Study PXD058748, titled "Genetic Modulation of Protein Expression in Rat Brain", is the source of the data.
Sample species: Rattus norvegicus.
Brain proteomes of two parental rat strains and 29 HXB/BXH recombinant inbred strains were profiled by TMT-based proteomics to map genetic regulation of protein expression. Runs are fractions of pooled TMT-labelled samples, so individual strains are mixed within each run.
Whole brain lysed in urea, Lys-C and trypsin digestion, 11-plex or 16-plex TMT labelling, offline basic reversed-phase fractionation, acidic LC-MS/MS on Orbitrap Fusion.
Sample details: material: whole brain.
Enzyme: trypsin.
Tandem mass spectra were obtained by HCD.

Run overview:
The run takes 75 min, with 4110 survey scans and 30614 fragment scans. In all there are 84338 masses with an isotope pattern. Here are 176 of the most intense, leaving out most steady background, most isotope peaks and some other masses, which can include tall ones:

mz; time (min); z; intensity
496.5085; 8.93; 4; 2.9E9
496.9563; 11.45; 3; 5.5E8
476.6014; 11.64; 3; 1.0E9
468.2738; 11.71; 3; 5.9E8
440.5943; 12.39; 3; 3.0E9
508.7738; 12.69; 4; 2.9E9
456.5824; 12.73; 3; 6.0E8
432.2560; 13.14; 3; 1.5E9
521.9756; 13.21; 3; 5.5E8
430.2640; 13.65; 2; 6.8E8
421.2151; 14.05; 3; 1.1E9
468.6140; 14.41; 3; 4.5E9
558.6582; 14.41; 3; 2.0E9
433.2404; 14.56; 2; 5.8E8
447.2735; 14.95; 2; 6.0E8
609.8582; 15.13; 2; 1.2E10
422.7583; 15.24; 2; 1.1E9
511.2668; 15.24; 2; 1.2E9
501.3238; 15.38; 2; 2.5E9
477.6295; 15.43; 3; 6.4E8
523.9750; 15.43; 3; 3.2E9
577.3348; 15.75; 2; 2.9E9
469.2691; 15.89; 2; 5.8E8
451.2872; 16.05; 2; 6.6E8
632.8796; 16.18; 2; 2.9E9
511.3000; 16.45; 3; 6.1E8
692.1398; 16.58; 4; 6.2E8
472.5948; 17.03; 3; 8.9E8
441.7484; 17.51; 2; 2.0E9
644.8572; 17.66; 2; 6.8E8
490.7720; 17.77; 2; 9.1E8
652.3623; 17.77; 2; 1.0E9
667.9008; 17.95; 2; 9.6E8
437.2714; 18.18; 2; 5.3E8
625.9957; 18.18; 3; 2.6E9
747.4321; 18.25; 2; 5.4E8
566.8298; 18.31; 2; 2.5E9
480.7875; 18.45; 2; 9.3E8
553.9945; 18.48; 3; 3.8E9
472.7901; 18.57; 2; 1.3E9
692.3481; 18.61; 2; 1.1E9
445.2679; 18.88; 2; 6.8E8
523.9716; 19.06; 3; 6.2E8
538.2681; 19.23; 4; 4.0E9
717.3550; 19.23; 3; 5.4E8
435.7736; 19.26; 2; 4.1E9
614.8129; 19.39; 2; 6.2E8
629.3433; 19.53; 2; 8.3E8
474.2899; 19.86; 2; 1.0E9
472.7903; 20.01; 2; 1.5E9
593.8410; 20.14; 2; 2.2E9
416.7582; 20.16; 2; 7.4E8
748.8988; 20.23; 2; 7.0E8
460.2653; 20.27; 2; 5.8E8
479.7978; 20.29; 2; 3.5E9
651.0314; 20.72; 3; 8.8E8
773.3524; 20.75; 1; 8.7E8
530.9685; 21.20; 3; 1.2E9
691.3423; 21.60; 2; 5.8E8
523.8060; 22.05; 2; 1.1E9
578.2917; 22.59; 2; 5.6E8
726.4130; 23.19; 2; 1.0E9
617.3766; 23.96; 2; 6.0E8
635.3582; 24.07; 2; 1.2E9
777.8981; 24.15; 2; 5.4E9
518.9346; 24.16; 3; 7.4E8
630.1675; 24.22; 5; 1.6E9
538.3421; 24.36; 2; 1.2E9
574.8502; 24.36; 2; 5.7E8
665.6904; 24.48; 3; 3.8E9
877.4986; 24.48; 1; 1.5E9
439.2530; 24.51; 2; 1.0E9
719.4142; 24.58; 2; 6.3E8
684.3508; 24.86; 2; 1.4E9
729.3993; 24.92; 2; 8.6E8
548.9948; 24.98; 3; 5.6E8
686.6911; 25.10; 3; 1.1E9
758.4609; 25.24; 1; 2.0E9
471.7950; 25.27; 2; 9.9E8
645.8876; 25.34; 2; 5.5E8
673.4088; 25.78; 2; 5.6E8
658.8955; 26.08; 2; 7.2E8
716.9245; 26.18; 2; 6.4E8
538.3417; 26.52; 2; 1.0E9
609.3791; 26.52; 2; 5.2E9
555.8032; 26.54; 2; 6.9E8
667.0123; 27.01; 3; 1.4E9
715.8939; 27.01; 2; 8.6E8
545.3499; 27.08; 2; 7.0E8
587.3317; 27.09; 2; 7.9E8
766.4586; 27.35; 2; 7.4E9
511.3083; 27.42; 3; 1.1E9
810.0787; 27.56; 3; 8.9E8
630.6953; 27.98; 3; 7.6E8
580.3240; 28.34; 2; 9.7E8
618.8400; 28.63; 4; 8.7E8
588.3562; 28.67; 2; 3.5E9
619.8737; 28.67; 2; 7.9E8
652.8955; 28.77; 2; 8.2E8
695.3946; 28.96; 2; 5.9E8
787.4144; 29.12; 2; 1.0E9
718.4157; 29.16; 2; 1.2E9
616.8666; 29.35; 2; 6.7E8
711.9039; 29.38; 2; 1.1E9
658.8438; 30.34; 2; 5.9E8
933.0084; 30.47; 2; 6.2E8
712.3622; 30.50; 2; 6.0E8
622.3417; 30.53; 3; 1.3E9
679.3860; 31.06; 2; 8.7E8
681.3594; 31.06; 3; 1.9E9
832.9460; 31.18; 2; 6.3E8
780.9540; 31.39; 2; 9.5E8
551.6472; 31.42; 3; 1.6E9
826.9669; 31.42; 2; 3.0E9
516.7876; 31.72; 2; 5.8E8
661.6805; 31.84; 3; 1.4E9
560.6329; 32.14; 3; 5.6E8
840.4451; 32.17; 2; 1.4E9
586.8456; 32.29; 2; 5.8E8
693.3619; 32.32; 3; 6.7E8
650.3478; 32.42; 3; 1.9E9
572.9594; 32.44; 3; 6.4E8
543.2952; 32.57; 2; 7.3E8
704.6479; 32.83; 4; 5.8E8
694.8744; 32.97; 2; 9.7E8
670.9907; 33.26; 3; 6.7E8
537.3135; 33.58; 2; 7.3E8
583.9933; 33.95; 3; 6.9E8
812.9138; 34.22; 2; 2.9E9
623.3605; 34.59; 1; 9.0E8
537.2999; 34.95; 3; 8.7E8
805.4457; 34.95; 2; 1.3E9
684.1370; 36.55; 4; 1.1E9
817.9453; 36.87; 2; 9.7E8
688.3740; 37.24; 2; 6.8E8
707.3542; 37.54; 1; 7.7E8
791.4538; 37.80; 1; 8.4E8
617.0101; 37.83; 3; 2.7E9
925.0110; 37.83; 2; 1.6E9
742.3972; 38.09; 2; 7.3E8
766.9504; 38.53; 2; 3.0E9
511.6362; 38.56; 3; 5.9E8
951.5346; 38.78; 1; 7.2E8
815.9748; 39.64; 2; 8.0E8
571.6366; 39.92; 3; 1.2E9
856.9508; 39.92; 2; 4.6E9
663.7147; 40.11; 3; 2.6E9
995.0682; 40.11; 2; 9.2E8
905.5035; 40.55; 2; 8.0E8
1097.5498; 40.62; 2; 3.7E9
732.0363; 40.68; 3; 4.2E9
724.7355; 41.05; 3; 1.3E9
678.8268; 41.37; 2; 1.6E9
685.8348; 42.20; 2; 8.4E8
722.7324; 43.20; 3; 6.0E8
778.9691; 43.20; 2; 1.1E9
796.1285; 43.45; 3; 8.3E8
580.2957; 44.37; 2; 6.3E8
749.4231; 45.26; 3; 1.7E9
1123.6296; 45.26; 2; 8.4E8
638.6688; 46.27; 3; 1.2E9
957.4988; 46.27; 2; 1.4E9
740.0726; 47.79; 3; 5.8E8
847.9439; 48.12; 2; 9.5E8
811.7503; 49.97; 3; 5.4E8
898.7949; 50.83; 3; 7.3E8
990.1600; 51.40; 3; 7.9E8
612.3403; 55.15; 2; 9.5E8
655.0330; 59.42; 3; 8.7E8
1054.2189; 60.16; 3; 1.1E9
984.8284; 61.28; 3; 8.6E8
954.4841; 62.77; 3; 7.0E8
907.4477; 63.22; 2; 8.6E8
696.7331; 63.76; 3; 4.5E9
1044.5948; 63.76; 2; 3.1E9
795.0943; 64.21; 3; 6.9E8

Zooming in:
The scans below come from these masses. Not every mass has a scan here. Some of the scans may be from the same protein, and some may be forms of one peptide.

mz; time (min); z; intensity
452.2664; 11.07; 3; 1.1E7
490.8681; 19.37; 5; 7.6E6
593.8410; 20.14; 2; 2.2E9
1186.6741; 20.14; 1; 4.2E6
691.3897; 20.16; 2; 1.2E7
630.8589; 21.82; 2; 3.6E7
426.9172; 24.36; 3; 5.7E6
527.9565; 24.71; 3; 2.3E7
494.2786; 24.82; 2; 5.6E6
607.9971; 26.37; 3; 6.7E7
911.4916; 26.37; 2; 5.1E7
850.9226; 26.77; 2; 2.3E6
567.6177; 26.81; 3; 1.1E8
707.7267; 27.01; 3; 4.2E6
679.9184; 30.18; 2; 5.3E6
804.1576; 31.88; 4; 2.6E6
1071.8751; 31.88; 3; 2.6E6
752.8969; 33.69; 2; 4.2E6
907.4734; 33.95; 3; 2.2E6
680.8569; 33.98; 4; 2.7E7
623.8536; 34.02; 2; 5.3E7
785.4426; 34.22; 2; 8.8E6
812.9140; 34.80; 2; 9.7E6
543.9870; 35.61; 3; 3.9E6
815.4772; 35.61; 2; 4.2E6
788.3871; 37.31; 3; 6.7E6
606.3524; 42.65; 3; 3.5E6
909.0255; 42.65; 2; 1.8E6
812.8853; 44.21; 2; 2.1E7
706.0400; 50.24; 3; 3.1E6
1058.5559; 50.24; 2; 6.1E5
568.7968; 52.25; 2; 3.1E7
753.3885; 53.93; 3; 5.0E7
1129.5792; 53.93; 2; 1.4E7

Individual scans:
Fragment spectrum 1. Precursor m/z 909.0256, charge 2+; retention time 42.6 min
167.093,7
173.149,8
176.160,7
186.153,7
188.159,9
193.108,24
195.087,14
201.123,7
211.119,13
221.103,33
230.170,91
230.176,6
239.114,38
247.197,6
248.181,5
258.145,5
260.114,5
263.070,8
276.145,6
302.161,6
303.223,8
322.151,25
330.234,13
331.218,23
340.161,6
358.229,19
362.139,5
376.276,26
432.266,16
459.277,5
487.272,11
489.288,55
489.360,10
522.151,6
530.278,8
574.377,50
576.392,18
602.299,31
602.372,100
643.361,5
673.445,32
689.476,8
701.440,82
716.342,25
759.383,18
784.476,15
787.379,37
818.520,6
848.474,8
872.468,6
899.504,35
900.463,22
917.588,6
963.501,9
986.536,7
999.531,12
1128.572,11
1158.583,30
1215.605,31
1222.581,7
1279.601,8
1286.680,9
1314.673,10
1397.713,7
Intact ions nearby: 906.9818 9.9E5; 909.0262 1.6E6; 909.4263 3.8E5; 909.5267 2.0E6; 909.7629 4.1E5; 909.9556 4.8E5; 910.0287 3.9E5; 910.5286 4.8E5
Explained peaks: 376.28 [y1], 489.36 [y2], 576.39 [y3], 689.48 [y4], 818.52 [y5], 917.59 [y6], 358.23 [b1], 487.27 [b2], 602.30 [b3], 716.34 [b4], 787.38 [b5], 900.46 [b6], 999.53 [b7], 1128.57 [b8], 330.23 [a1], 459.28 [a2], 759.38 [a5], 872.47 [a6], 230.17 [whole tag]
Rank 1: [TMT6plex]-QEDNAIVEISLK[TMT6plex]
P(correct): 0.99
From: Tetratricopeptide repeat protein 19, mitochondrial (Ttc19, D4A6D7)

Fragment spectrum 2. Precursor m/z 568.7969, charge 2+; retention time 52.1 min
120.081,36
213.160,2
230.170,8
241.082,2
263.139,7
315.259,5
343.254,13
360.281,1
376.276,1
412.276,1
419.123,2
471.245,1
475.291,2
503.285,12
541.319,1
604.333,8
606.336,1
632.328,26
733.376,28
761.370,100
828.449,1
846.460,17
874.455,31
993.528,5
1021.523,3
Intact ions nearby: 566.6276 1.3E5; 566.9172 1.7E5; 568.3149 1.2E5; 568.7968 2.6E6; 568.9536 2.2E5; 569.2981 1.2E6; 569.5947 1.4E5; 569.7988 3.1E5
Explained peaks: 263.14 [y2], 343.25 [b1], 503.29 [b2], 632.33 [b3], 761.37 [b4], 874.46 [b5], 1021.52 [b6], 315.26 [a1], 475.29 [a2], 604.33 [a3], 733.38 [a4], 846.46 [a5], 993.53 [a6], 419.12 [C[Carbamidomethyl]EE internal], 120.08 [imm F], 230.17 [whole tag]
Rank 1: [TMT6plex]-IC[Carbamidomethyl]EELFP
P(correct): 0.98
From: Phosphomannomutase (Pmm2, B5DF46)

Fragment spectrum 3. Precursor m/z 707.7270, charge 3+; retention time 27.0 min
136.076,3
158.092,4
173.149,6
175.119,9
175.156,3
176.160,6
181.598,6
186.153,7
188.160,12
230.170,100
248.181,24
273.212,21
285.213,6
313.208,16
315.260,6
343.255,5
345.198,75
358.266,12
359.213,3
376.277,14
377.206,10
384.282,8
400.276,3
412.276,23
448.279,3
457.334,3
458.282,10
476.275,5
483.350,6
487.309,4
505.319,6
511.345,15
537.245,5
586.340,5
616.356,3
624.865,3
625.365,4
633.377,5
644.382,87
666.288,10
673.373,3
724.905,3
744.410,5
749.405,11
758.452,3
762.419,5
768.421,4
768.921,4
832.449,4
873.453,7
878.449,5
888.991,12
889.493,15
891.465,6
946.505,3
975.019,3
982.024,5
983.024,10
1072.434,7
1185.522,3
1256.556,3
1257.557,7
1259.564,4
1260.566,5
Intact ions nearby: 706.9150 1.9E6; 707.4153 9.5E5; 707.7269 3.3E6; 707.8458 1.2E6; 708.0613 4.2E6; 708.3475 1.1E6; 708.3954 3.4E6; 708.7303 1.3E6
Explained peaks: 376.28 [y1], 505.32 [y2], 633.38 [y3], 762.42 [y4], 891.47 [y5], 624.87 [y6(2+)], 724.91 [y8(2+)], 768.42 [y9(2+)], 832.45 [y10(2+)], 888.99 [y11(2+)], 345.20 [b1], 458.28 [b2], 586.34 [b3], 673.37 [b4], 744.41 [b5], 873.45 [b6], 358.27 [y1-H2O], 487.31 [y2-H2O], 616.36 [y3-NH3], 230.17 [whole tag], 625.37 [y6(2+)+i], 768.92 [y9(2+)+i], 889.49 [y11(2+)+i]
Rank 1: [TMT6plex]-DLQSAEK[TMT6plex]EEQEK[TMT6plex]
P(correct): 0.99
From: Synaptotagmin-1 (Syt1, P21707)

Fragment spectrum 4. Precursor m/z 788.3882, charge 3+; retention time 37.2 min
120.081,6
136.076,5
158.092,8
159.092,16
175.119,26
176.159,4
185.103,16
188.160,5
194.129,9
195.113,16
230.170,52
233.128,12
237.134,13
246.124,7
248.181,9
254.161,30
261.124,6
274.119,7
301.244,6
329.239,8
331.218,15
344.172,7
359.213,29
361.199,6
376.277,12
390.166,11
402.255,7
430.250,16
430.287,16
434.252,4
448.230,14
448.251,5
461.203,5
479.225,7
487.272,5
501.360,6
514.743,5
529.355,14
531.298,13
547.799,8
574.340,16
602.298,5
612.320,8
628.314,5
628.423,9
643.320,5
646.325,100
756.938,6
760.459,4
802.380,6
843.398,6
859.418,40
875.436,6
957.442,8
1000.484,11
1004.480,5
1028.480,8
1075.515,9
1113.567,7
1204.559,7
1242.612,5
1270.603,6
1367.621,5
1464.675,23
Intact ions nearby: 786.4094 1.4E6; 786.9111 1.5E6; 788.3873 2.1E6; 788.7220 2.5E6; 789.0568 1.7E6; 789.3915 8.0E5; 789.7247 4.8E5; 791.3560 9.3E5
Explained peaks: 175.12 [y1], 361.20 [y2], 448.23 [y3], 875.44 [y7], 1004.48 [y8], 1075.52 [y9], 1204.56 [y10], 1367.62 [y11], 1464.68 [y12], 859.42 [y14(2+)], 359.21 [b1], 430.25 [b2], 531.30 [b3], 646.33 [b4], 158.09 [y1-NH3], 344.17 [y2-NH3], 802.38 [y13-NH3(2+)], 628.31 [b4-H2O], 331.22 [a1], 402.26 [a2], 233.13 [PY-CO internal], 246.12 [SW-CO internal], 254.16 [PR internal], 261.12 [PY internal], 274.12 [SW internal], 390.17 [PYE internal], 461.20 [PYEA internal], 643.32 [PRPYE internal], 136.08 [imm Y], 159.09 [imm W], 230.17 [whole tag]
Rank 1: [TMT6plex]-EATDPRPYEAENAIESWR
P(correct): 0.99
From: F-actin-capping protein subunit alpha-2 (Capza2, Q3T1K5)

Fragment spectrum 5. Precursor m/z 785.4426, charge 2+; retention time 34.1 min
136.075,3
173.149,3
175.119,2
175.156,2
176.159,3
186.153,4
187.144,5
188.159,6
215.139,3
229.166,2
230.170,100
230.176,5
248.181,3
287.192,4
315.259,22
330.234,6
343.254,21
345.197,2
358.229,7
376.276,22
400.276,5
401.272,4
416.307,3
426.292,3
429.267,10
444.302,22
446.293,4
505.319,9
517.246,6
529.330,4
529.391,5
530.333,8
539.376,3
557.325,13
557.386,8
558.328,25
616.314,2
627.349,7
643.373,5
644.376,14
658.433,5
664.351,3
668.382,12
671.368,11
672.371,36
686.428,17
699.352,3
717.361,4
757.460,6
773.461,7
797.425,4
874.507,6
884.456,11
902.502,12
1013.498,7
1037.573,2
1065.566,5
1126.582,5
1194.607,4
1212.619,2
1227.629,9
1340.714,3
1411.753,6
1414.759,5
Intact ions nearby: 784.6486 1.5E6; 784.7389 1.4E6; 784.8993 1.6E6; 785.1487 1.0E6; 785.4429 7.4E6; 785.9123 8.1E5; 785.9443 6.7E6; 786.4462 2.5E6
Explained peaks: 376.28 [y1], 505.32 [y2], 668.38 [y3], 797.43 [y4], 884.46 [y5], 1013.50 [y6], 1126.58 [y7], 1227.63 [y8], 343.25 [b1], 444.30 [b2], 557.39 [b3], 686.43 [b4], 773.46 [b5], 902.50 [b6], 1065.57 [b7], 1194.61 [b8], 426.29 [b2-H2O], 539.38 [b3-H2O], 315.26 [a1], 416.31 [a2], 529.39 [a3], 658.43 [a4], 874.51 [a6], 1037.57 [a7], 136.08 [imm Y], 230.17 [whole tag]
Rank 1: [TMT6plex]-ITLESEYEK[TMT6plex]
P(correct): 0.99
From: Cytochrome c oxidase assembly protein COX16 homolog, mitochondrial (Cox16, A6JDM6)

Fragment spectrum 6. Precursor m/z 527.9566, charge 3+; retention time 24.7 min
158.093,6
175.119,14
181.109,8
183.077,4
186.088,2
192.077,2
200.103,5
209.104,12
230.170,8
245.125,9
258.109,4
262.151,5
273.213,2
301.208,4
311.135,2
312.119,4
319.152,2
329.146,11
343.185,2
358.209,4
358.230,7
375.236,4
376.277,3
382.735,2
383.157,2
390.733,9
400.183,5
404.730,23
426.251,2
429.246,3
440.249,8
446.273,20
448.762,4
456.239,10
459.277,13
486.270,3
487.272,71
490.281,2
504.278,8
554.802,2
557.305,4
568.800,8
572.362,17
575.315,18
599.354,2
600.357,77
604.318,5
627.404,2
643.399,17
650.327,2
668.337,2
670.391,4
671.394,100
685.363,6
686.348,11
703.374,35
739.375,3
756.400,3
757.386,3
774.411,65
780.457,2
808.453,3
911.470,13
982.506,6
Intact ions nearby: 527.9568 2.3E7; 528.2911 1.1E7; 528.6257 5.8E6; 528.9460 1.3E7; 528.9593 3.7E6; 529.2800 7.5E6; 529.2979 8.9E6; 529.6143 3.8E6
Explained peaks: 175.12 [y1], 262.15 [y2], 375.24 [y3], 446.27 [y4], 575.32 [y5], 703.37 [y6], 774.41 [y7], 911.47 [y8], 456.24 [y8(2+)], 982.51 [y9], 301.21 [b1], 358.23 [b2], 487.27 [b3], 600.36 [b4], 671.39 [b5], 808.45 [b6], 404.73 [b6(2+)], 440.25 [b7(2+)], 504.28 [b8(2+)], 568.80 [b9(2+)], 604.32 [b10(2+)], 158.09 [y1-NH3], 245.13 [y2-NH3], 358.21 [y3-NH3], 429.25 [y4-NH3], 557.31 [y5-H2O], 685.36 [y6-H2O], 686.35 [y6-NH3], 343.19 [y6-H2O(2+)], 756.40 [y7-H2O], 757.39 [y7-NH3], 273.21 [a1], 459.28 [a3], 572.36 [a4], 643.40 [a5], 780.46 [a6], 181.11 [AH-CO internal], 200.10 [AQ internal], 209.10 [AH internal], 258.11 [QE internal], 311.14 [AQE-H2O internal], 329.15 [AQE internal], 400.18 [AQEA internal], 230.17 [whole tag]
Rank 1: [TMT6plex]-AGELAHAQEALSR
P(correct): 0.99
From: Huntingtin-interacting protein 1-related protein (Hip1r, Q99PW9)

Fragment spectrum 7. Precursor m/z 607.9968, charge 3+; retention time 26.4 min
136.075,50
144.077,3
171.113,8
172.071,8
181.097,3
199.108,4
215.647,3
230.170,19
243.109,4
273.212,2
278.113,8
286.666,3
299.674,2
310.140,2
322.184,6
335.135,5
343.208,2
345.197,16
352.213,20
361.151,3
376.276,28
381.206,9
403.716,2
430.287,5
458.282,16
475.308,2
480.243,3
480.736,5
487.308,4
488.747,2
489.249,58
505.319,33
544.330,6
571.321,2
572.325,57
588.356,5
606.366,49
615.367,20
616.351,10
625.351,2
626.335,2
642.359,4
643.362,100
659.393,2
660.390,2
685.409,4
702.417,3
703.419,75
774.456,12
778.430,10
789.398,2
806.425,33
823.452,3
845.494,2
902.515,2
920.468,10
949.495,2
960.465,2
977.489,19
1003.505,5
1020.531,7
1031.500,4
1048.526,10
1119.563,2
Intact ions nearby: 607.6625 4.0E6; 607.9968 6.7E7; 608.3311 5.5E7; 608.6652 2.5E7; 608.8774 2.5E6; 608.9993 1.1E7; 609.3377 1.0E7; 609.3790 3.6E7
Explained peaks: 376.28 [y1], 505.32 [y2], 606.37 [y3], 703.42 [y4], 352.21 [y4(2+)], 774.46 [y5], 845.49 [y6], 902.52 [y7], 345.20 [b1], 458.28 [b2], 572.33 [b3], 643.36 [b4], 806.43 [b5], 920.47 [b6], 977.49 [b7], 1048.53 [b8], 1119.56 [b9], 487.31 [y2-H2O], 588.36 [y3-H2O], 685.41 [y4-H2O], 343.21 [y4-H2O(2+)], 625.35 [b4-H2O], 626.34 [b4-NH3], 789.40 [b5-NH3], 960.47 [b7-NH3], 1031.50 [b8-NH3], 430.29 [a2], 544.33 [a3], 615.37 [a4], 778.43 [a5], 949.50 [a7], 1020.53 [a8], 144.08 [NG-CO internal], 171.11 [PT-CO internal], 172.07 [NG internal], 181.10 [PT-H2O internal], 199.11 [PT internal], 243.11 [NGA internal], 278.11 [YN internal], 335.14 [YNG internal], 136.08 [imm Y], 230.17 [whole tag]
Rank 1: [TMT6plex]-DINAYNGAAPTEK[TMT6plex]
P(correct): 0.99
From: Peroxiredoxin-6 (Prdx6, O35244)

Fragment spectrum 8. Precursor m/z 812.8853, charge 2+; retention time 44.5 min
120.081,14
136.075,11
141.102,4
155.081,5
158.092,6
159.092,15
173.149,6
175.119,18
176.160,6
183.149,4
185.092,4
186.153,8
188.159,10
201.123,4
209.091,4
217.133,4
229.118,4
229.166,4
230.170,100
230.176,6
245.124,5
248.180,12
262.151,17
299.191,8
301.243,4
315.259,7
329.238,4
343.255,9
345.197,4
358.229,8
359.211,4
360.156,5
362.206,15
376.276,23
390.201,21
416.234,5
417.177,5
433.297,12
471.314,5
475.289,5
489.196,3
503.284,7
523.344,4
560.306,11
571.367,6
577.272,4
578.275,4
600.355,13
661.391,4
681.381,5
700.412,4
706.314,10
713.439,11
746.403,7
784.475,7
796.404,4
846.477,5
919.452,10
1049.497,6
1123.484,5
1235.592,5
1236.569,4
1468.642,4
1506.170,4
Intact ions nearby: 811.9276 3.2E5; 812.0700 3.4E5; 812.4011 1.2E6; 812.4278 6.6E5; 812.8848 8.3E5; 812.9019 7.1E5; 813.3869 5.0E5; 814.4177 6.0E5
Explained peaks: 175.12 [y1], 262.15 [y2], 577.27 [y4], 706.31 [y5], 390.20 [b1], 503.28 [b2], 560.31 [b3], 919.45 [b6], 158.09 [y1-NH3], 245.12 [y2-NH3], 362.21 [a1], 475.29 [a2], 360.16 [PFD internal], 417.18 [GPFD internal], 489.20 [PFDE internal], 120.08 [imm F], 159.09 [imm W], 230.17 [whole tag]
Rank 1: [TMT6plex]-C[Carbamidomethyl]LGPFDEWESR
P(correct): 0.99
From: Glycogen debranching enzyme (Agl, A6HVA9)

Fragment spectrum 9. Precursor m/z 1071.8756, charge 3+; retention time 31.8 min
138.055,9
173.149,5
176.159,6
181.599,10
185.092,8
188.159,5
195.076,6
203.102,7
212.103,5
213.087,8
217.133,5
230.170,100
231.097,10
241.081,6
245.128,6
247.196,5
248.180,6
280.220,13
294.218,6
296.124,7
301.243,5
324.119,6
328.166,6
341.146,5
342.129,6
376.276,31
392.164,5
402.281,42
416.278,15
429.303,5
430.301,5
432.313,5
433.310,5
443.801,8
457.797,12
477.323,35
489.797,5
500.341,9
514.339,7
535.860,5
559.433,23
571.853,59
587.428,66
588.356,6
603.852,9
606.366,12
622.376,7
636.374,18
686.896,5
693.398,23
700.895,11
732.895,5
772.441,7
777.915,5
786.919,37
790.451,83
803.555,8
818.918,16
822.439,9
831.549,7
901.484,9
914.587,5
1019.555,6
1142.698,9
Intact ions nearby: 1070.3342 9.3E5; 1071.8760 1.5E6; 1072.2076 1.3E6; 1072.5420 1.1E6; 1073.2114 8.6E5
Explained peaks: 376.28 [y1], 477.32 [y2], 606.37 [y3], 693.40 [y4], 790.45 [y5], 1019.56 [y7], 587.43 [b1], 294.22 [b1(2+)], 831.55 [b3], 416.28 [b3(2+)], 489.80 [b4(2+)], 603.85 [b6(2+)], 732.90 [b8(2+)], 818.92 [b10(2+)], 588.36 [y3-H2O], 772.44 [y5-H2O], 901.48 [y6-NH3], 914.59 [b4-CH4SO], 1142.70 [b6-CH4SO], 559.43 [a1], 803.56 [a3], 185.09 [PS internal], 203.10 [TE-CO internal], 213.09 [TE-H2O internal], 217.13 [PF-CO internal], 231.10 [TE internal], 245.13 [PF internal], 392.16 [PFM[Oxidation] internal], 230.17 [whole tag]
Rank 1: [TMT6plex]-K[TMT6plex]PFM[Oxidation]LDEEGDAQTEETQPSETK[TMT6plex]
P(correct): 0.99
From: Eukaryotic translation initiation factor 2 subunit 2 (Eif2s2, A6KI11)

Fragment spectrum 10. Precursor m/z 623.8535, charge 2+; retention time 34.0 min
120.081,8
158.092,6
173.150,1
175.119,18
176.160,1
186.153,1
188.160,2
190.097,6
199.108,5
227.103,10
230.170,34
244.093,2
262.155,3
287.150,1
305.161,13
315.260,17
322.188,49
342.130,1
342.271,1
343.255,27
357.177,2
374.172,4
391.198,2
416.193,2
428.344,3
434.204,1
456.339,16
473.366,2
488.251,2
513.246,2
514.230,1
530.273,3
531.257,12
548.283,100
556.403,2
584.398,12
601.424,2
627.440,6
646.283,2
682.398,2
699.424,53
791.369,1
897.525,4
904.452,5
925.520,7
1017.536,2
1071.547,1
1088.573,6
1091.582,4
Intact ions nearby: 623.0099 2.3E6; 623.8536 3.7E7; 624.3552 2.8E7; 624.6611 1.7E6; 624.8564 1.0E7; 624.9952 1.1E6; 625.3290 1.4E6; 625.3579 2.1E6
Explained peaks: 175.12 [y1], 322.19 [y2], 548.28 [y4], 791.37 [y6], 904.45 [y7], 343.26 [b1], 456.34 [b2], 584.40 [b3], 699.42 [b4], 925.52 [b6], 158.09 [y1-NH3], 305.16 [y2-NH3], 434.20 [y3-NH3], 530.27 [y4-H2O], 531.26 [y4-NH3], 646.28 [y5-NH3], 682.40 [b4-NH3], 315.26 [a1], 428.34 [a2], 556.40 [a3], 897.53 [a6], 199.11 [PE-CO internal], 227.10 [PE internal], 244.09 [QD internal], 342.13 [DPE internal], 357.18 [IQD internal], 374.17 [PEF internal], 120.08 [imm F], 230.17 [whole tag]
Rank 1: [TMT6plex]-IIQDPEFR
P(correct): 0.99
From: Glycogen debranching enzyme (Agl, A6HVA9)

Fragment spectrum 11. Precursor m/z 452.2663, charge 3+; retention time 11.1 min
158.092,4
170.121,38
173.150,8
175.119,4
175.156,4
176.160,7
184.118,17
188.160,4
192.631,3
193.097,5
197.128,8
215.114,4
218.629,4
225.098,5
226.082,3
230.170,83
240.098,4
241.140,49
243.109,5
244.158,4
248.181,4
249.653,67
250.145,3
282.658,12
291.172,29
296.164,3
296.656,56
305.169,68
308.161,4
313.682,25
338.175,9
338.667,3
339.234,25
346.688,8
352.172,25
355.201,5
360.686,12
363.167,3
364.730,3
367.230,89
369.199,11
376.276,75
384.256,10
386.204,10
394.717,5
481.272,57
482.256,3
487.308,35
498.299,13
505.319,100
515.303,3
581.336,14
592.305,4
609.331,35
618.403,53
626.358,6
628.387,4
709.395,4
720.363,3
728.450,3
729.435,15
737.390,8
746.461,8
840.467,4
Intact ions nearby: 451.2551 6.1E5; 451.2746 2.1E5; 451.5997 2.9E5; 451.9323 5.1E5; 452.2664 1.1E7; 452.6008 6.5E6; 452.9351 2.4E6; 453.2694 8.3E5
Explained peaks: 376.28 [y1], 505.32 [y2], 618.40 [y3], 746.46 [y4], 367.23 [b1], 184.12 [b1(2+)], 481.27 [b2], 241.14 [b2(2+)], 609.33 [b3], 305.17 [b3(2+)], 737.39 [b4], 369.20 [b4(2+)], 487.31 [y2-H2O], 244.16 [y2-H2O(2+)], 728.45 [y4-H2O], 729.44 [y4-NH3], 364.73 [y4-H2O(2+)], 592.31 [b3-NH3], 296.16 [b3-H2O(2+)], 296.66 [b3-NH3(2+)], 720.36 [b4-NH3], 360.69 [b4-NH3(2+)], 339.23 [a1], 581.34 [a3], 709.40 [a4], 215.11 [NQ-CO internal], 243.11 [NQ internal], 230.17 [whole tag]
Rank 1: [TMT6plex]-HNQQLEK[TMT6plex]
P(correct): 0.99
From: ERC protein 2 (Erc2, Q8K3M6)

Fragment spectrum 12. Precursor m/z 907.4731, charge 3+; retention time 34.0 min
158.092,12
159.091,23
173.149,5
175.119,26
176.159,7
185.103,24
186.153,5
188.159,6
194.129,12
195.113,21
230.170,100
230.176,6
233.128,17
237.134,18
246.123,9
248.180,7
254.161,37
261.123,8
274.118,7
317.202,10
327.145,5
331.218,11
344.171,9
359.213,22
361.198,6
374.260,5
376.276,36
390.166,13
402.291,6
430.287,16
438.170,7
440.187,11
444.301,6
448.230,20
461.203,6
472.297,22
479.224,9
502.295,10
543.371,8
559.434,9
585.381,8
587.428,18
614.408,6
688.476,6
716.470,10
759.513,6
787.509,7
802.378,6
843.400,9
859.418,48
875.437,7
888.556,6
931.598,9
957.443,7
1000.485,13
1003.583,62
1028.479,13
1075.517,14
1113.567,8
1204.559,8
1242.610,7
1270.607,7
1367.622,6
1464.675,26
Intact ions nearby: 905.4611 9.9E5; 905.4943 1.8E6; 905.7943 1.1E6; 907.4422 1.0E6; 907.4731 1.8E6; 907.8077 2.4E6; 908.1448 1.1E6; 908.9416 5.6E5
Against scan 4, the neutral mass is about 357.25 Da heavier. The peaks in common include that scan's y2, y3, y7, y9, y10, y11, y12 and y14(2+). Shifted by that mass: scan 4's b1 to 716.47 (b2 here), b2 to 787.51 (b3 here), b3 to 888.56 (b4 here), b4 to 1003.58 (b5 here).
Explained peaks: 175.12 [y1], 361.20 [y2], 448.23 [y3], 875.44 [y7], 1075.52 [y9], 1204.56 [y10], 1367.62 [y11], 1464.68 [y12], 859.42 [y14(2+)], 587.43 [b1], 716.47 [b2], 787.51 [b3], 888.56 [b4], 1003.58 [b5], 502.30 [b5(2+)], 158.09 [y1-NH3], 344.17 [y2-NH3], 802.38 [y13-NH3(2+)], 559.43 [a1], 688.48 [a2], 759.51 [a3], 390.17 [PYE internal], 461.20 [PYEA internal], 159.09 [imm W], 230.17 [whole tag]
Rank 1: [TMT6plex]-K[TMT6plex]EATDPRPYEAENAIESWR
P(correct): 0.99
From: F-actin-capping protein subunit alpha-2 (Capza2, Q3T1K5)

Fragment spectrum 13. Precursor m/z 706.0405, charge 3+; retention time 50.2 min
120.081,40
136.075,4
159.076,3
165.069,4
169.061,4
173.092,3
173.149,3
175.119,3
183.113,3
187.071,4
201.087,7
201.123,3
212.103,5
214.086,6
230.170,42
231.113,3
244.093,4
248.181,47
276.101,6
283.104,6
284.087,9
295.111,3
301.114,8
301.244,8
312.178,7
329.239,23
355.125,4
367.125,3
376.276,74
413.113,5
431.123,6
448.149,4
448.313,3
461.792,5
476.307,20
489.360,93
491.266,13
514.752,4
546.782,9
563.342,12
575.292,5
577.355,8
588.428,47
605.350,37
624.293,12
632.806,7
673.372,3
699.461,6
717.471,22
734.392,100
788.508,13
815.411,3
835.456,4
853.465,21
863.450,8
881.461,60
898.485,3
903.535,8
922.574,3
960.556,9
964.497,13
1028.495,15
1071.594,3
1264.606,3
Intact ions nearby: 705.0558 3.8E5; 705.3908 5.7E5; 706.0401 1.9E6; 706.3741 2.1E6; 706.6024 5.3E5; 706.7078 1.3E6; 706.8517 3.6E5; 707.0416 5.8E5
Explained peaks: 376.28 [y1], 489.36 [y2], 588.43 [y3], 717.47 [y4], 788.51 [y5], 903.54 [y6], 960.56 [y7], 329.24 [b1], 476.31 [b2], 605.35 [b3], 734.39 [b4], 881.46 [b5], 1028.50 [b6], 699.46 [y4-H2O], 1071.59 [y8-NH3], 863.45 [b5-H2O], 964.50 [b6-CH4SO], 1264.61 [b9-CH4SO], 301.24 [a1], 448.31 [a2], 577.36 [a3], 853.47 [a5], 159.08 [DA-CO internal], 173.09 [AE-CO internal], 187.07 [DA internal], 201.09 [AE internal], 244.09 [GDA internal], 276.10 [M[Oxidation]Q internal], 295.11 [FM[Oxidation] internal], 301.11 [QGD internal], 448.15 [M[Oxidation]QGD internal], 120.08 [imm F], 230.17 [whole tag]
Rank 1: [TMT6plex]-VFEEFM[Oxidation]QGDAEVLK[TMT6plex]
P(correct): 0.99
From: Inositol-trisphosphate 3-kinase A (Itpka, P17105)

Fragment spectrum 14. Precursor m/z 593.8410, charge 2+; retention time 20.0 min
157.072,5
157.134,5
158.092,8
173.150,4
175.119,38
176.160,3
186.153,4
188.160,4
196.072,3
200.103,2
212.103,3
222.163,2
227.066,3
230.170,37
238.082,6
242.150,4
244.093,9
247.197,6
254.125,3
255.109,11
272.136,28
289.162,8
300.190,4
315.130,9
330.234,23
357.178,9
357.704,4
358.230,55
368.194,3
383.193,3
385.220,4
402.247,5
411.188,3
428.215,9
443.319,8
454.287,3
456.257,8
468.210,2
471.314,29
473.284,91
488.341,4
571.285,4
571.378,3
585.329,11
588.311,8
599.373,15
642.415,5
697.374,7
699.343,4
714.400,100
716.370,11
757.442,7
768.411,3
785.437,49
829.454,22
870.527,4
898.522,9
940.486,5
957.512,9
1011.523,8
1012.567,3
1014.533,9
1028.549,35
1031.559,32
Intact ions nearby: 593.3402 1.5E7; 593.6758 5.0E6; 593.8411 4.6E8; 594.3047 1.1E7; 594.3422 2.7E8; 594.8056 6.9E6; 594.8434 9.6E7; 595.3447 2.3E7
Explained peaks: 175.12 [y1], 289.16 [y2], 402.25 [y3], 473.28 [y4], 588.31 [y5], 716.37 [y6], 829.45 [y7], 358.23 [b1], 471.31 [b2], 599.37 [b3], 714.40 [b4], 785.44 [b5], 898.52 [b6], 1012.57 [b7], 158.09 [y1-NH3], 272.14 [y2-NH3], 385.22 [y3-NH3], 456.26 [y4-NH3], 571.29 [y5-NH3], 699.34 [y6-NH3], 454.29 [b2-NH3], 697.37 [b4-NH3], 768.41 [b5-NH3], 330.23 [a1], 443.32 [a2], 571.38 [a3], 757.44 [a5], 870.53 [a6], 585.33 [p-NH3(2+)], 242.15 [IQ internal], 244.09 [QD internal], 315.13 [QDA internal], 357.18 [IQD internal], 428.22 [IQDA internal], 230.17 [whole tag]
Rank 1: [TMT6plex]-QIQDAINR
P(correct): 0.99
From: ATP synthase peripheral stalk subunit b, mitochondrial (Atp5pb, P19511)

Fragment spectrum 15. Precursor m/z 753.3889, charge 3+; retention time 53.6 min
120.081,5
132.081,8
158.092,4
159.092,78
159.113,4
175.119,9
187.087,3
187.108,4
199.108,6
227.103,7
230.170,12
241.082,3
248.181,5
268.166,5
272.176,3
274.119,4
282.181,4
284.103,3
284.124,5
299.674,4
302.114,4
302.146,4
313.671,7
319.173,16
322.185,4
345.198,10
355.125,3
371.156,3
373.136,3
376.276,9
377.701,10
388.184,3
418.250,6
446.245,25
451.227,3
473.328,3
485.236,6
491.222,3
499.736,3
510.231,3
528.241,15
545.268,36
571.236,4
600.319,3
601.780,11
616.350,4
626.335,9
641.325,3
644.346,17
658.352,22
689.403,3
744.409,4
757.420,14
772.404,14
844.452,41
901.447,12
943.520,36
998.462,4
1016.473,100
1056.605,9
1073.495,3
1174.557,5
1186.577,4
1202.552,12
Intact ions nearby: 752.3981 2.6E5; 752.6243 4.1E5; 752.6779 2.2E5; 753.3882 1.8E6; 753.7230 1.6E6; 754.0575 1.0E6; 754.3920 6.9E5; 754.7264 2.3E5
Explained peaks: 175.12 [y1], 319.17 [y3], 545.27 [y5], 658.35 [y6], 757.42 [y7], 844.45 [y8], 943.52 [y9], 1056.61 [y10], 345.20 [b1], 446.25 [b2], 644.35 [b4], 772.40 [b5], 901.45 [b6], 1016.47 [b7], 1202.55 [b8], 158.09 [y1-NH3], 302.15 [y3-NH3], 528.24 [y5-NH3], 641.33 [y6-NH3], 626.34 [b4-H2O], 998.46 [b7-H2O], 418.25 [a2], 616.35 [a4], 744.41 [a5], 1174.56 [a8], 159.11 [VS-CO internal], 187.11 [VS internal], 199.11 [TP internal], 227.10 [PE internal], 274.12 [DW-CO internal], 284.12 [PEG internal], 302.11 [DW internal], 355.13 [QED-H2O internal], 371.16 [PEGS internal], 373.14 [QED internal], 571.24 [PTQED internal], 159.09 [imm W], 230.17 [whole tag]
Rank 1: [TMT6plex]-DTPTQEDWLVSVLPEGSR
P(correct): 0.99
From: Xaa-Pro aminopeptidase 1 (Xpnpep1, O54975)

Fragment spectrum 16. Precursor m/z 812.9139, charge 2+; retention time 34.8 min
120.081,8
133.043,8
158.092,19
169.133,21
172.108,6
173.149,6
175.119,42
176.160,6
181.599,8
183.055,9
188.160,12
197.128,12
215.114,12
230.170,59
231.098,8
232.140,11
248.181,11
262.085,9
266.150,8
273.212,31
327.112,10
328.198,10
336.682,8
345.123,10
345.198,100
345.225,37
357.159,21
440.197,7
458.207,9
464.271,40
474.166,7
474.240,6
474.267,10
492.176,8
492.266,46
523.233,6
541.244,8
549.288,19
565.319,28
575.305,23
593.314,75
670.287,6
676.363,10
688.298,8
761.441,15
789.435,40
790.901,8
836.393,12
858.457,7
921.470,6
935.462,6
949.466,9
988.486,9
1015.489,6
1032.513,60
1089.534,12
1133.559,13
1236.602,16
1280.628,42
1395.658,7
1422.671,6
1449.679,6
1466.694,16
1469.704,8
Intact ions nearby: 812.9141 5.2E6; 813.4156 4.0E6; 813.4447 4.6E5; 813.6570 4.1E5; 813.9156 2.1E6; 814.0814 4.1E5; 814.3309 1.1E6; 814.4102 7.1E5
Explained peaks: 175.12 [y1], 232.14 [y2], 345.23 [y3], 474.27 [y4], 676.36 [y6], 836.39 [y7], 935.46 [y8], 1032.51 [y9], 1133.56 [y10], 345.20 [b1], 492.27 [b2], 593.31 [b3], 789.44 [b5], 949.47 [b6], 158.09 [y1-NH3], 215.11 [y2-NH3], 328.20 [y3-NH3], 1015.49 [y9-NH3], 464.27 [a2], 565.32 [a3], 761.44 [a5], 921.47 [a6], 169.13 [PV-CO internal], 197.13 [PV internal], 231.10 [TE internal], 262.09 [C[Carbamidomethyl]T internal], 357.16 [PVC[Carbamidomethyl] internal], 458.21 [TPVC[Carbamidomethyl] internal], 492.18 [C[Carbamidomethyl]TTE internal], 688.30 [PVC[Carbamidomethyl]TTE internal], 120.08 [imm F], 133.04 [imm C(cam)], 230.17 [whole tag]
Rank 1: [TMT6plex]-DFTPVC[Carbamidomethyl]TTELGR
P(correct): 0.99
From: Peroxiredoxin-6 (Prdx6, O35244)

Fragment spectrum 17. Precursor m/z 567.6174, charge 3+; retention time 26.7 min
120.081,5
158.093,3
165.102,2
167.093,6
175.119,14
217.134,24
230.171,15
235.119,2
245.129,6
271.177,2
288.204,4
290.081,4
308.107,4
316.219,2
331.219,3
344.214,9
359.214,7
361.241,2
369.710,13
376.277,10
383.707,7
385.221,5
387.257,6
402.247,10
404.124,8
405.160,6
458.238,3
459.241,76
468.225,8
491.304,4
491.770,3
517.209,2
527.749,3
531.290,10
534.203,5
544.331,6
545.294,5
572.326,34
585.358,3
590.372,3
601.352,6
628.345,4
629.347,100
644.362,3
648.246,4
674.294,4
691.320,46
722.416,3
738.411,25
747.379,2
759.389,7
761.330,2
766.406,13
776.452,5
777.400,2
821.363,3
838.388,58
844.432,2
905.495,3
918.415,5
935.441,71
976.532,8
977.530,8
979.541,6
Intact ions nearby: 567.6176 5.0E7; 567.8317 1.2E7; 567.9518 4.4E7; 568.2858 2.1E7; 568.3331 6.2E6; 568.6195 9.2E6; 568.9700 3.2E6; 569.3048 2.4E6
Explained peaks: 175.12 [y1], 288.20 [y2], 402.25 [y3], 531.29 [y4], 691.32 [y5], 838.39 [y6], 935.44 [y7], 468.23 [y7(2+)], 344.21 [b1], 459.24 [b2], 572.33 [b3], 629.35 [b4], 766.41 [b5], 383.71 [b5(2+)], 158.09 [y1-NH3], 271.18 [y2-NH3], 385.22 [y3-NH3], 674.29 [y5-NH3], 821.36 [y6-NH3], 918.42 [y7-NH3], 527.75 [y8-H2O(2+)], 316.22 [a1], 544.33 [a3], 601.35 [a4], 738.41 [a5], 217.13 [PF-CO internal], 235.12 [HP internal], 245.13 [PF internal], 290.08 [C[Carbamidomethyl]E internal], 308.11 [FC[Carbamidomethyl] internal], 404.12 [C[Carbamidomethyl]EN internal], 405.16 [PFC[Carbamidomethyl] internal], 517.21 [C[Carbamidomethyl]ENL internal], 534.20 [PFC[Carbamidomethyl]E internal], 648.25 [PFC[Carbamidomethyl]EN internal], 761.33 [PFC[Carbamidomethyl]ENL internal], 120.08 [imm F], 230.17 [whole tag]
Rank 1: [TMT6plex]-NDLGHPFC[Carbamidomethyl]ENLR
P(correct): 0.99
From: Glycogen debranching enzyme (Agl, A6HVA9)

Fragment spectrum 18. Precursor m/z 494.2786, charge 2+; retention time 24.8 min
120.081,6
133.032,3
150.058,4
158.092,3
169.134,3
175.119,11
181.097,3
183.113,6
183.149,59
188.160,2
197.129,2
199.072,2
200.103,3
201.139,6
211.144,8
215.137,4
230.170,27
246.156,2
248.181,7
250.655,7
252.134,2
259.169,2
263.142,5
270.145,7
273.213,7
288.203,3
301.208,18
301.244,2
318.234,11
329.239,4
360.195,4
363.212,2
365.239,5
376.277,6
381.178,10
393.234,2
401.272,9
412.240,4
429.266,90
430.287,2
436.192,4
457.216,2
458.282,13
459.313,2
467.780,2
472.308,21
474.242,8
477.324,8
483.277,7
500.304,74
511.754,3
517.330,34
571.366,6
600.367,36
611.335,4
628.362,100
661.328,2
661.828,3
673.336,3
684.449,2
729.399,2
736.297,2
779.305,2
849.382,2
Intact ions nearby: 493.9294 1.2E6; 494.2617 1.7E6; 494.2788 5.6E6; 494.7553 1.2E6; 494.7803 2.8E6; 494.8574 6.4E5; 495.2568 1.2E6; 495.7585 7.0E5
Explained peaks: 150.06 [y1], 263.14 [y2], 360.20 [y3], 301.21 [b1], 429.27 [b2], 500.30 [b3], 628.36 [b4], 412.24 [b2-NH3], 483.28 [b3-NH3], 611.34 [b4-NH3], 273.21 [a1], 401.27 [a2], 472.31 [a3], 600.37 [a4], 183.15 [PI-CO internal], 200.10 [QA internal], 211.14 [PI internal], 230.17 [whole tag]
Rank 1: [TMT6plex]-AQAQPIM
P(correct): 0.80
From: ATP synthase peripheral stalk subunit b, mitochondrial (Atp5pb, P19511), if the peptide is right

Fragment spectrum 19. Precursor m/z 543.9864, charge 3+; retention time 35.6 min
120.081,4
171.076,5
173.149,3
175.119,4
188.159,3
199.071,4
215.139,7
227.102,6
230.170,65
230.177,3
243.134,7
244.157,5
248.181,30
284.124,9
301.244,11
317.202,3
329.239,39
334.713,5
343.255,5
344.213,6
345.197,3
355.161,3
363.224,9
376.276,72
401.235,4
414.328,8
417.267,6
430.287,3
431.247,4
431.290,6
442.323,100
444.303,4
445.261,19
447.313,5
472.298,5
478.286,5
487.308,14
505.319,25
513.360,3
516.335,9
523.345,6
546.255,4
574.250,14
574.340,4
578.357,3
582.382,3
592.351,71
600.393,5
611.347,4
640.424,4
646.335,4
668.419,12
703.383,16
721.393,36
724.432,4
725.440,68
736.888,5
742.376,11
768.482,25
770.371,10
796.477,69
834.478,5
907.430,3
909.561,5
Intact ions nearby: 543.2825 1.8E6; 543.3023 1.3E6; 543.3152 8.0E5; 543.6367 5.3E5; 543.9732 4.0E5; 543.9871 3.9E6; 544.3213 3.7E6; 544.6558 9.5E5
Explained peaks: 376.28 [y1], 505.32 [y2], 592.35 [y3], 721.39 [y4], 834.48 [y5], 329.24 [b1], 442.32 [b2], 668.42 [b4], 725.44 [b5], 796.48 [b6], 909.56 [b7], 487.31 [y2-H2O], 244.16 [y2-H2O(2+)], 574.34 [y3-H2O], 703.38 [y4-H2O], 301.24 [a1], 414.33 [a2], 640.42 [a4], 768.48 [a6], 215.14 [LE-CO internal], 227.10 [PE internal], 243.13 [LE internal], 284.12 [PEG internal], 355.16 [PEGA internal], 230.17 [whole tag]
Rank 1: [TMT6plex]-VIPEGALESEK[TMT6plex]
P(correct): 0.99
From: Activity-dependent neuroprotector homeobox protein (Adnp, Q9JKL8)

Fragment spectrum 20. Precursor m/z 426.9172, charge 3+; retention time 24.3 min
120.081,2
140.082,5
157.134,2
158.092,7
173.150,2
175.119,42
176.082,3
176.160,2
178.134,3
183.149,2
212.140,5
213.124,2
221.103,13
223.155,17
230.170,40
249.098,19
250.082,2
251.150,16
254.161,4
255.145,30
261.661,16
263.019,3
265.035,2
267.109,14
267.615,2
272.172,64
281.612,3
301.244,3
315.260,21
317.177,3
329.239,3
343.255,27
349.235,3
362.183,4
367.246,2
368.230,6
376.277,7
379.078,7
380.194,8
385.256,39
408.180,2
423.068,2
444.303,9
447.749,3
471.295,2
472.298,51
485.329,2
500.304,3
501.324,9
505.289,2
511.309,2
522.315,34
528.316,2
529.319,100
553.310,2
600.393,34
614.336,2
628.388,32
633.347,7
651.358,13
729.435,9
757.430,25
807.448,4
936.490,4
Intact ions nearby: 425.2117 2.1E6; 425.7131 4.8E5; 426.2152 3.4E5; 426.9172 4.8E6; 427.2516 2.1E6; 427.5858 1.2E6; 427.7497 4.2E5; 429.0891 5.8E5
Explained peaks: 175.12 [y1], 272.17 [y2], 385.26 [y3], 522.32 [y4], 261.66 [y4(2+)], 651.36 [y5], 807.45 [y7], 936.49 [y8], 343.26 [b1], 472.30 [b2], 529.32 [b3], 628.39 [b4], 757.43 [b5], 447.75 [b6(2+)], 158.09 [y1-NH3], 254.16 [y2-H2O], 255.15 [y2-NH3], 367.25 [y3-H2O], 368.23 [y3-NH3], 505.29 [y4-NH3], 633.35 [y5-H2O], 317.18 [y5-H2O(2+)], 511.31 [b3-H2O], 315.26 [a1], 444.30 [a2], 501.32 [a3], 600.39 [a4], 729.44 [a5], 223.16 [HL-CO internal], 249.10 [EH-H2O internal], 251.15 [HL internal], 267.11 [EH internal], 362.18 [EHL-H2O internal], 380.19 [EHL internal], 230.17 [whole tag]
Rank 1: [TMT6plex]-IEGVEHLPR
P(correct): 0.99
From: DNA repair endonuclease XPF (Ercc4, D3ZT95)

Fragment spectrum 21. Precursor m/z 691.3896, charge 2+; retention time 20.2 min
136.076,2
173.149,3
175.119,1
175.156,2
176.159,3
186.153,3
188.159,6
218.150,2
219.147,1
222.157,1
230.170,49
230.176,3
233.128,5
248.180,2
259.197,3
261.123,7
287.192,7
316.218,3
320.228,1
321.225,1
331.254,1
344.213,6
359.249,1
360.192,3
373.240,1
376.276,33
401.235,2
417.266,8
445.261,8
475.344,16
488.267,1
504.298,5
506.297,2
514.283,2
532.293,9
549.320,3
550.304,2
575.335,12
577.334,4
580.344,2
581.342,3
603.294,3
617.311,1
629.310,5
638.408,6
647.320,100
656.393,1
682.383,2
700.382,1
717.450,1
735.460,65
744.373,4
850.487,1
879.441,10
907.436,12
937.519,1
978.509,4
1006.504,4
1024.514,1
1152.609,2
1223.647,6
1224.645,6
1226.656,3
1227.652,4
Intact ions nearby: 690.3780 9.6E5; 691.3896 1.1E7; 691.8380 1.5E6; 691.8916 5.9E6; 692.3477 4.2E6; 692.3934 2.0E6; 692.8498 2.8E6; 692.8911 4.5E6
Explained peaks: 376.28 [y1], 475.34 [y2], 638.41 [y3], 735.46 [y4], 850.49 [y5], 937.52 [y6], 287.19 [b1], 344.21 [b2], 445.26 [b3], 532.29 [b4], 647.32 [b5], 744.37 [b6], 907.44 [b7], 1006.50 [b8], 359.25 [y1-NH3], 717.45 [y4-H2O], 514.28 [b4-H2O], 629.31 [b5-H2O], 259.20 [a1], 316.22 [a2], 417.27 [a3], 504.30 [a4], 879.44 [a7], 978.51 [a8], 682.38 [p-H2O(2+)], 233.13 [PY-CO internal], 261.12 [PY internal], 360.19 [PYV internal], 136.08 [imm Y], 230.17 [whole tag]
Rank 1: [TMT6plex]-GGTSDPYVK[TMT6plex]
P(correct): 0.99
From: Synaptotagmin-1 (Syt1, P21707) (or a close relative)

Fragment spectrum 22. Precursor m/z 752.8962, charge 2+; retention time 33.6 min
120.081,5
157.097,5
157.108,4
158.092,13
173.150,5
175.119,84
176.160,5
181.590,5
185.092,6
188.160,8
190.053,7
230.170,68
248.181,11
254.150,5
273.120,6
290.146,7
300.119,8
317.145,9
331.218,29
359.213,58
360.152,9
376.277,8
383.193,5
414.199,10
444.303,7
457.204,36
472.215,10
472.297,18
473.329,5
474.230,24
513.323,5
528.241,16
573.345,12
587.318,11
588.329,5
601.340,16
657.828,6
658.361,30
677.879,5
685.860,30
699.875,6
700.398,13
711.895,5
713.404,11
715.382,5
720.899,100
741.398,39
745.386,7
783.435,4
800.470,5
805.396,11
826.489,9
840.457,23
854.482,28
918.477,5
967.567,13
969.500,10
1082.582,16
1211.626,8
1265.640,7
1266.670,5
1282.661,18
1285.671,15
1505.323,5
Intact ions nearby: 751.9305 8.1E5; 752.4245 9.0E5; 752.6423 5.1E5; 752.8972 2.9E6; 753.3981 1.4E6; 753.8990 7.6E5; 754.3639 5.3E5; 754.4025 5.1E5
Explained peaks: 175.12 [y1], 290.15 [y2], 474.23 [y4], 587.32 [y5], 700.40 [y6], 359.21 [b1], 472.30 [b2], 601.34 [b3], 658.36 [b4], 805.40 [b5], 918.48 [b6], 157.11 [y1-H2O], 158.09 [y1-NH3], 273.12 [y2-NH3], 360.15 [y3-NH3], 457.20 [y4-NH3], 783.44 [y7-CH4SO], 840.46 [y8-CH4SO], 969.50 [y9-CH4SO], 1082.58 [y10-CH4SO], 741.40 [b5-CH4SO], 854.48 [b6-CH4SO], 967.57 [b7-CH4SO], 331.22 [a1], 444.30 [a2], 573.35 [a3], 720.90 [p-CH4SO(2+)], 300.12 [PSD internal], 230.17 [whole tag]
Rank 1: [TMT6plex]-ELEGM[Oxidation]LLPSDR
P(correct): 0.99
From: Protein OS-9 (Os9, Q5RKH6)

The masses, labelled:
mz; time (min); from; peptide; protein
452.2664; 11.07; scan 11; [TMT6plex]-HNQQLEK[TMT6plex]; Erc2
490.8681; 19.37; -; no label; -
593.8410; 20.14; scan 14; [TMT6plex]-QIQDAINR; Atp5pb
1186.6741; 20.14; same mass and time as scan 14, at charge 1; [TMT6plex]-QIQDAINR; Atp5pb
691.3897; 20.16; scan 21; [TMT6plex]-GGTSDPYVK[TMT6plex]; Syt1 (or a close relative)
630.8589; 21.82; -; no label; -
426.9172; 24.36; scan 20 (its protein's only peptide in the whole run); [TMT6plex]-IEGVEHLPR; Ercc4 (rests on one peptide)
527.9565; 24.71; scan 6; [TMT6plex]-AGELAHAQEALSR; Hip1r
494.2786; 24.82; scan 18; [TMT6plex]-AQAQPIM (uncertain); Atp5pb, if the peptide is right
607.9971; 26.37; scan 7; [TMT6plex]-DINAYNGAAPTEK[TMT6plex]; Prdx6
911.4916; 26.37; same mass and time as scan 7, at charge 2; [TMT6plex]-DINAYNGAAPTEK[TMT6plex]; Prdx6
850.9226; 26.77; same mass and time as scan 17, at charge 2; [TMT6plex]-NDLGHPFC[Carbamidomethyl]ENLR; Agl
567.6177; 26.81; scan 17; [TMT6plex]-NDLGHPFC[Carbamidomethyl]ENLR; Agl
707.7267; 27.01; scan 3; [TMT6plex]-DLQSAEK[TMT6plex]EEQEK[TMT6plex]; Syt1
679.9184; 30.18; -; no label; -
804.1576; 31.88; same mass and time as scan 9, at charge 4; [TMT6plex]-K[TMT6plex]PFM[Oxidation]LDEEGDAQTEETQPSETK[TMT6plex]; Eif2s2
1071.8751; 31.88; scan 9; [TMT6plex]-K[TMT6plex]PFM[Oxidation]LDEEGDAQTEETQPSETK[TMT6plex]; Eif2s2
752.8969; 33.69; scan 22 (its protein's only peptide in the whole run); [TMT6plex]-ELEGM[Oxidation]LLPSDR; Os9 (rests on one peptide)
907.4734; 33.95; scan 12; [TMT6plex]-K[TMT6plex]EATDPRPYEAENAIESWR; Capza2
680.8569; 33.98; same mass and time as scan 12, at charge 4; [TMT6plex]-K[TMT6plex]EATDPRPYEAENAIESWR; Capza2
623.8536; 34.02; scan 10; [TMT6plex]-IIQDPEFR; Agl
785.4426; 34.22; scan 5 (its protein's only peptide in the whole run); [TMT6plex]-ITLESEYEK[TMT6plex]; Cox16 (rests on one peptide)
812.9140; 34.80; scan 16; [TMT6plex]-DFTPVC[Carbamidomethyl]TTELGR; Prdx6
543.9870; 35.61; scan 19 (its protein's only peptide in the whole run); [TMT6plex]-VIPEGALESEK[TMT6plex]; Adnp (rests on one peptide)
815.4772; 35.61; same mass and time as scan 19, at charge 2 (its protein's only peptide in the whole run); [TMT6plex]-VIPEGALESEK[TMT6plex]; Adnp (rests on one peptide)
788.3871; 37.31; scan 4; [TMT6plex]-EATDPRPYEAENAIESWR; Capza2
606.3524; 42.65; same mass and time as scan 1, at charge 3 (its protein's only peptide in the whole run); [TMT6plex]-QEDNAIVEISLK[TMT6plex]; Ttc19 (rests on one peptide)
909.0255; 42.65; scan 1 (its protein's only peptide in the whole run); [TMT6plex]-QEDNAIVEISLK[TMT6plex]; Ttc19 (rests on one peptide)
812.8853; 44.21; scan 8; [TMT6plex]-C[Carbamidomethyl]LGPFDEWESR; Agl
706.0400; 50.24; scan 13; [TMT6plex]-VFEEFM[Oxidation]QGDAEVLK[TMT6plex]; Itpka
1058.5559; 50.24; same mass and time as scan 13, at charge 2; [TMT6plex]-VFEEFM[Oxidation]QGDAEVLK[TMT6plex]; Itpka
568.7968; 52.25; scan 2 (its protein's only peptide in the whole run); [TMT6plex]-IC[Carbamidomethyl]EELFP; Pmm2 (rests on one peptide)
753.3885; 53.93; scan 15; [TMT6plex]-DTPTQEDWLVSVLPEGSR; Xpnpep1
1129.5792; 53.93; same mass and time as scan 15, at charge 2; [TMT6plex]-DTPTQEDWLVSVLPEGSR; Xpnpep1

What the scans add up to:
- Scans 3 and 21: 2 peptides of Synaptotagmin-1 (Syt1, P21707). These scans cover residues 174-182 and 261-272 of its 421 residues. 1 of the peptides could also come from a close relative.
- Scans 4 and 12: 2 peptides of F-actin-capping protein subunit alpha-2 (Capza2, Q3T1K5). These scans cover residues 103-121 of its 286 residues.
- Scans 7 and 16: 2 peptides of Peroxiredoxin-6 (Prdx6, O35244). These scans cover residues 42-53 and 85-97 of its 224 residues.
- Scans 8, 10 and 17: 3 peptides of Glycogen debranching enzyme (Agl, A6HVA9). These scans cover residues 136-146, 335-342 and 950-961 of its 1532 residues.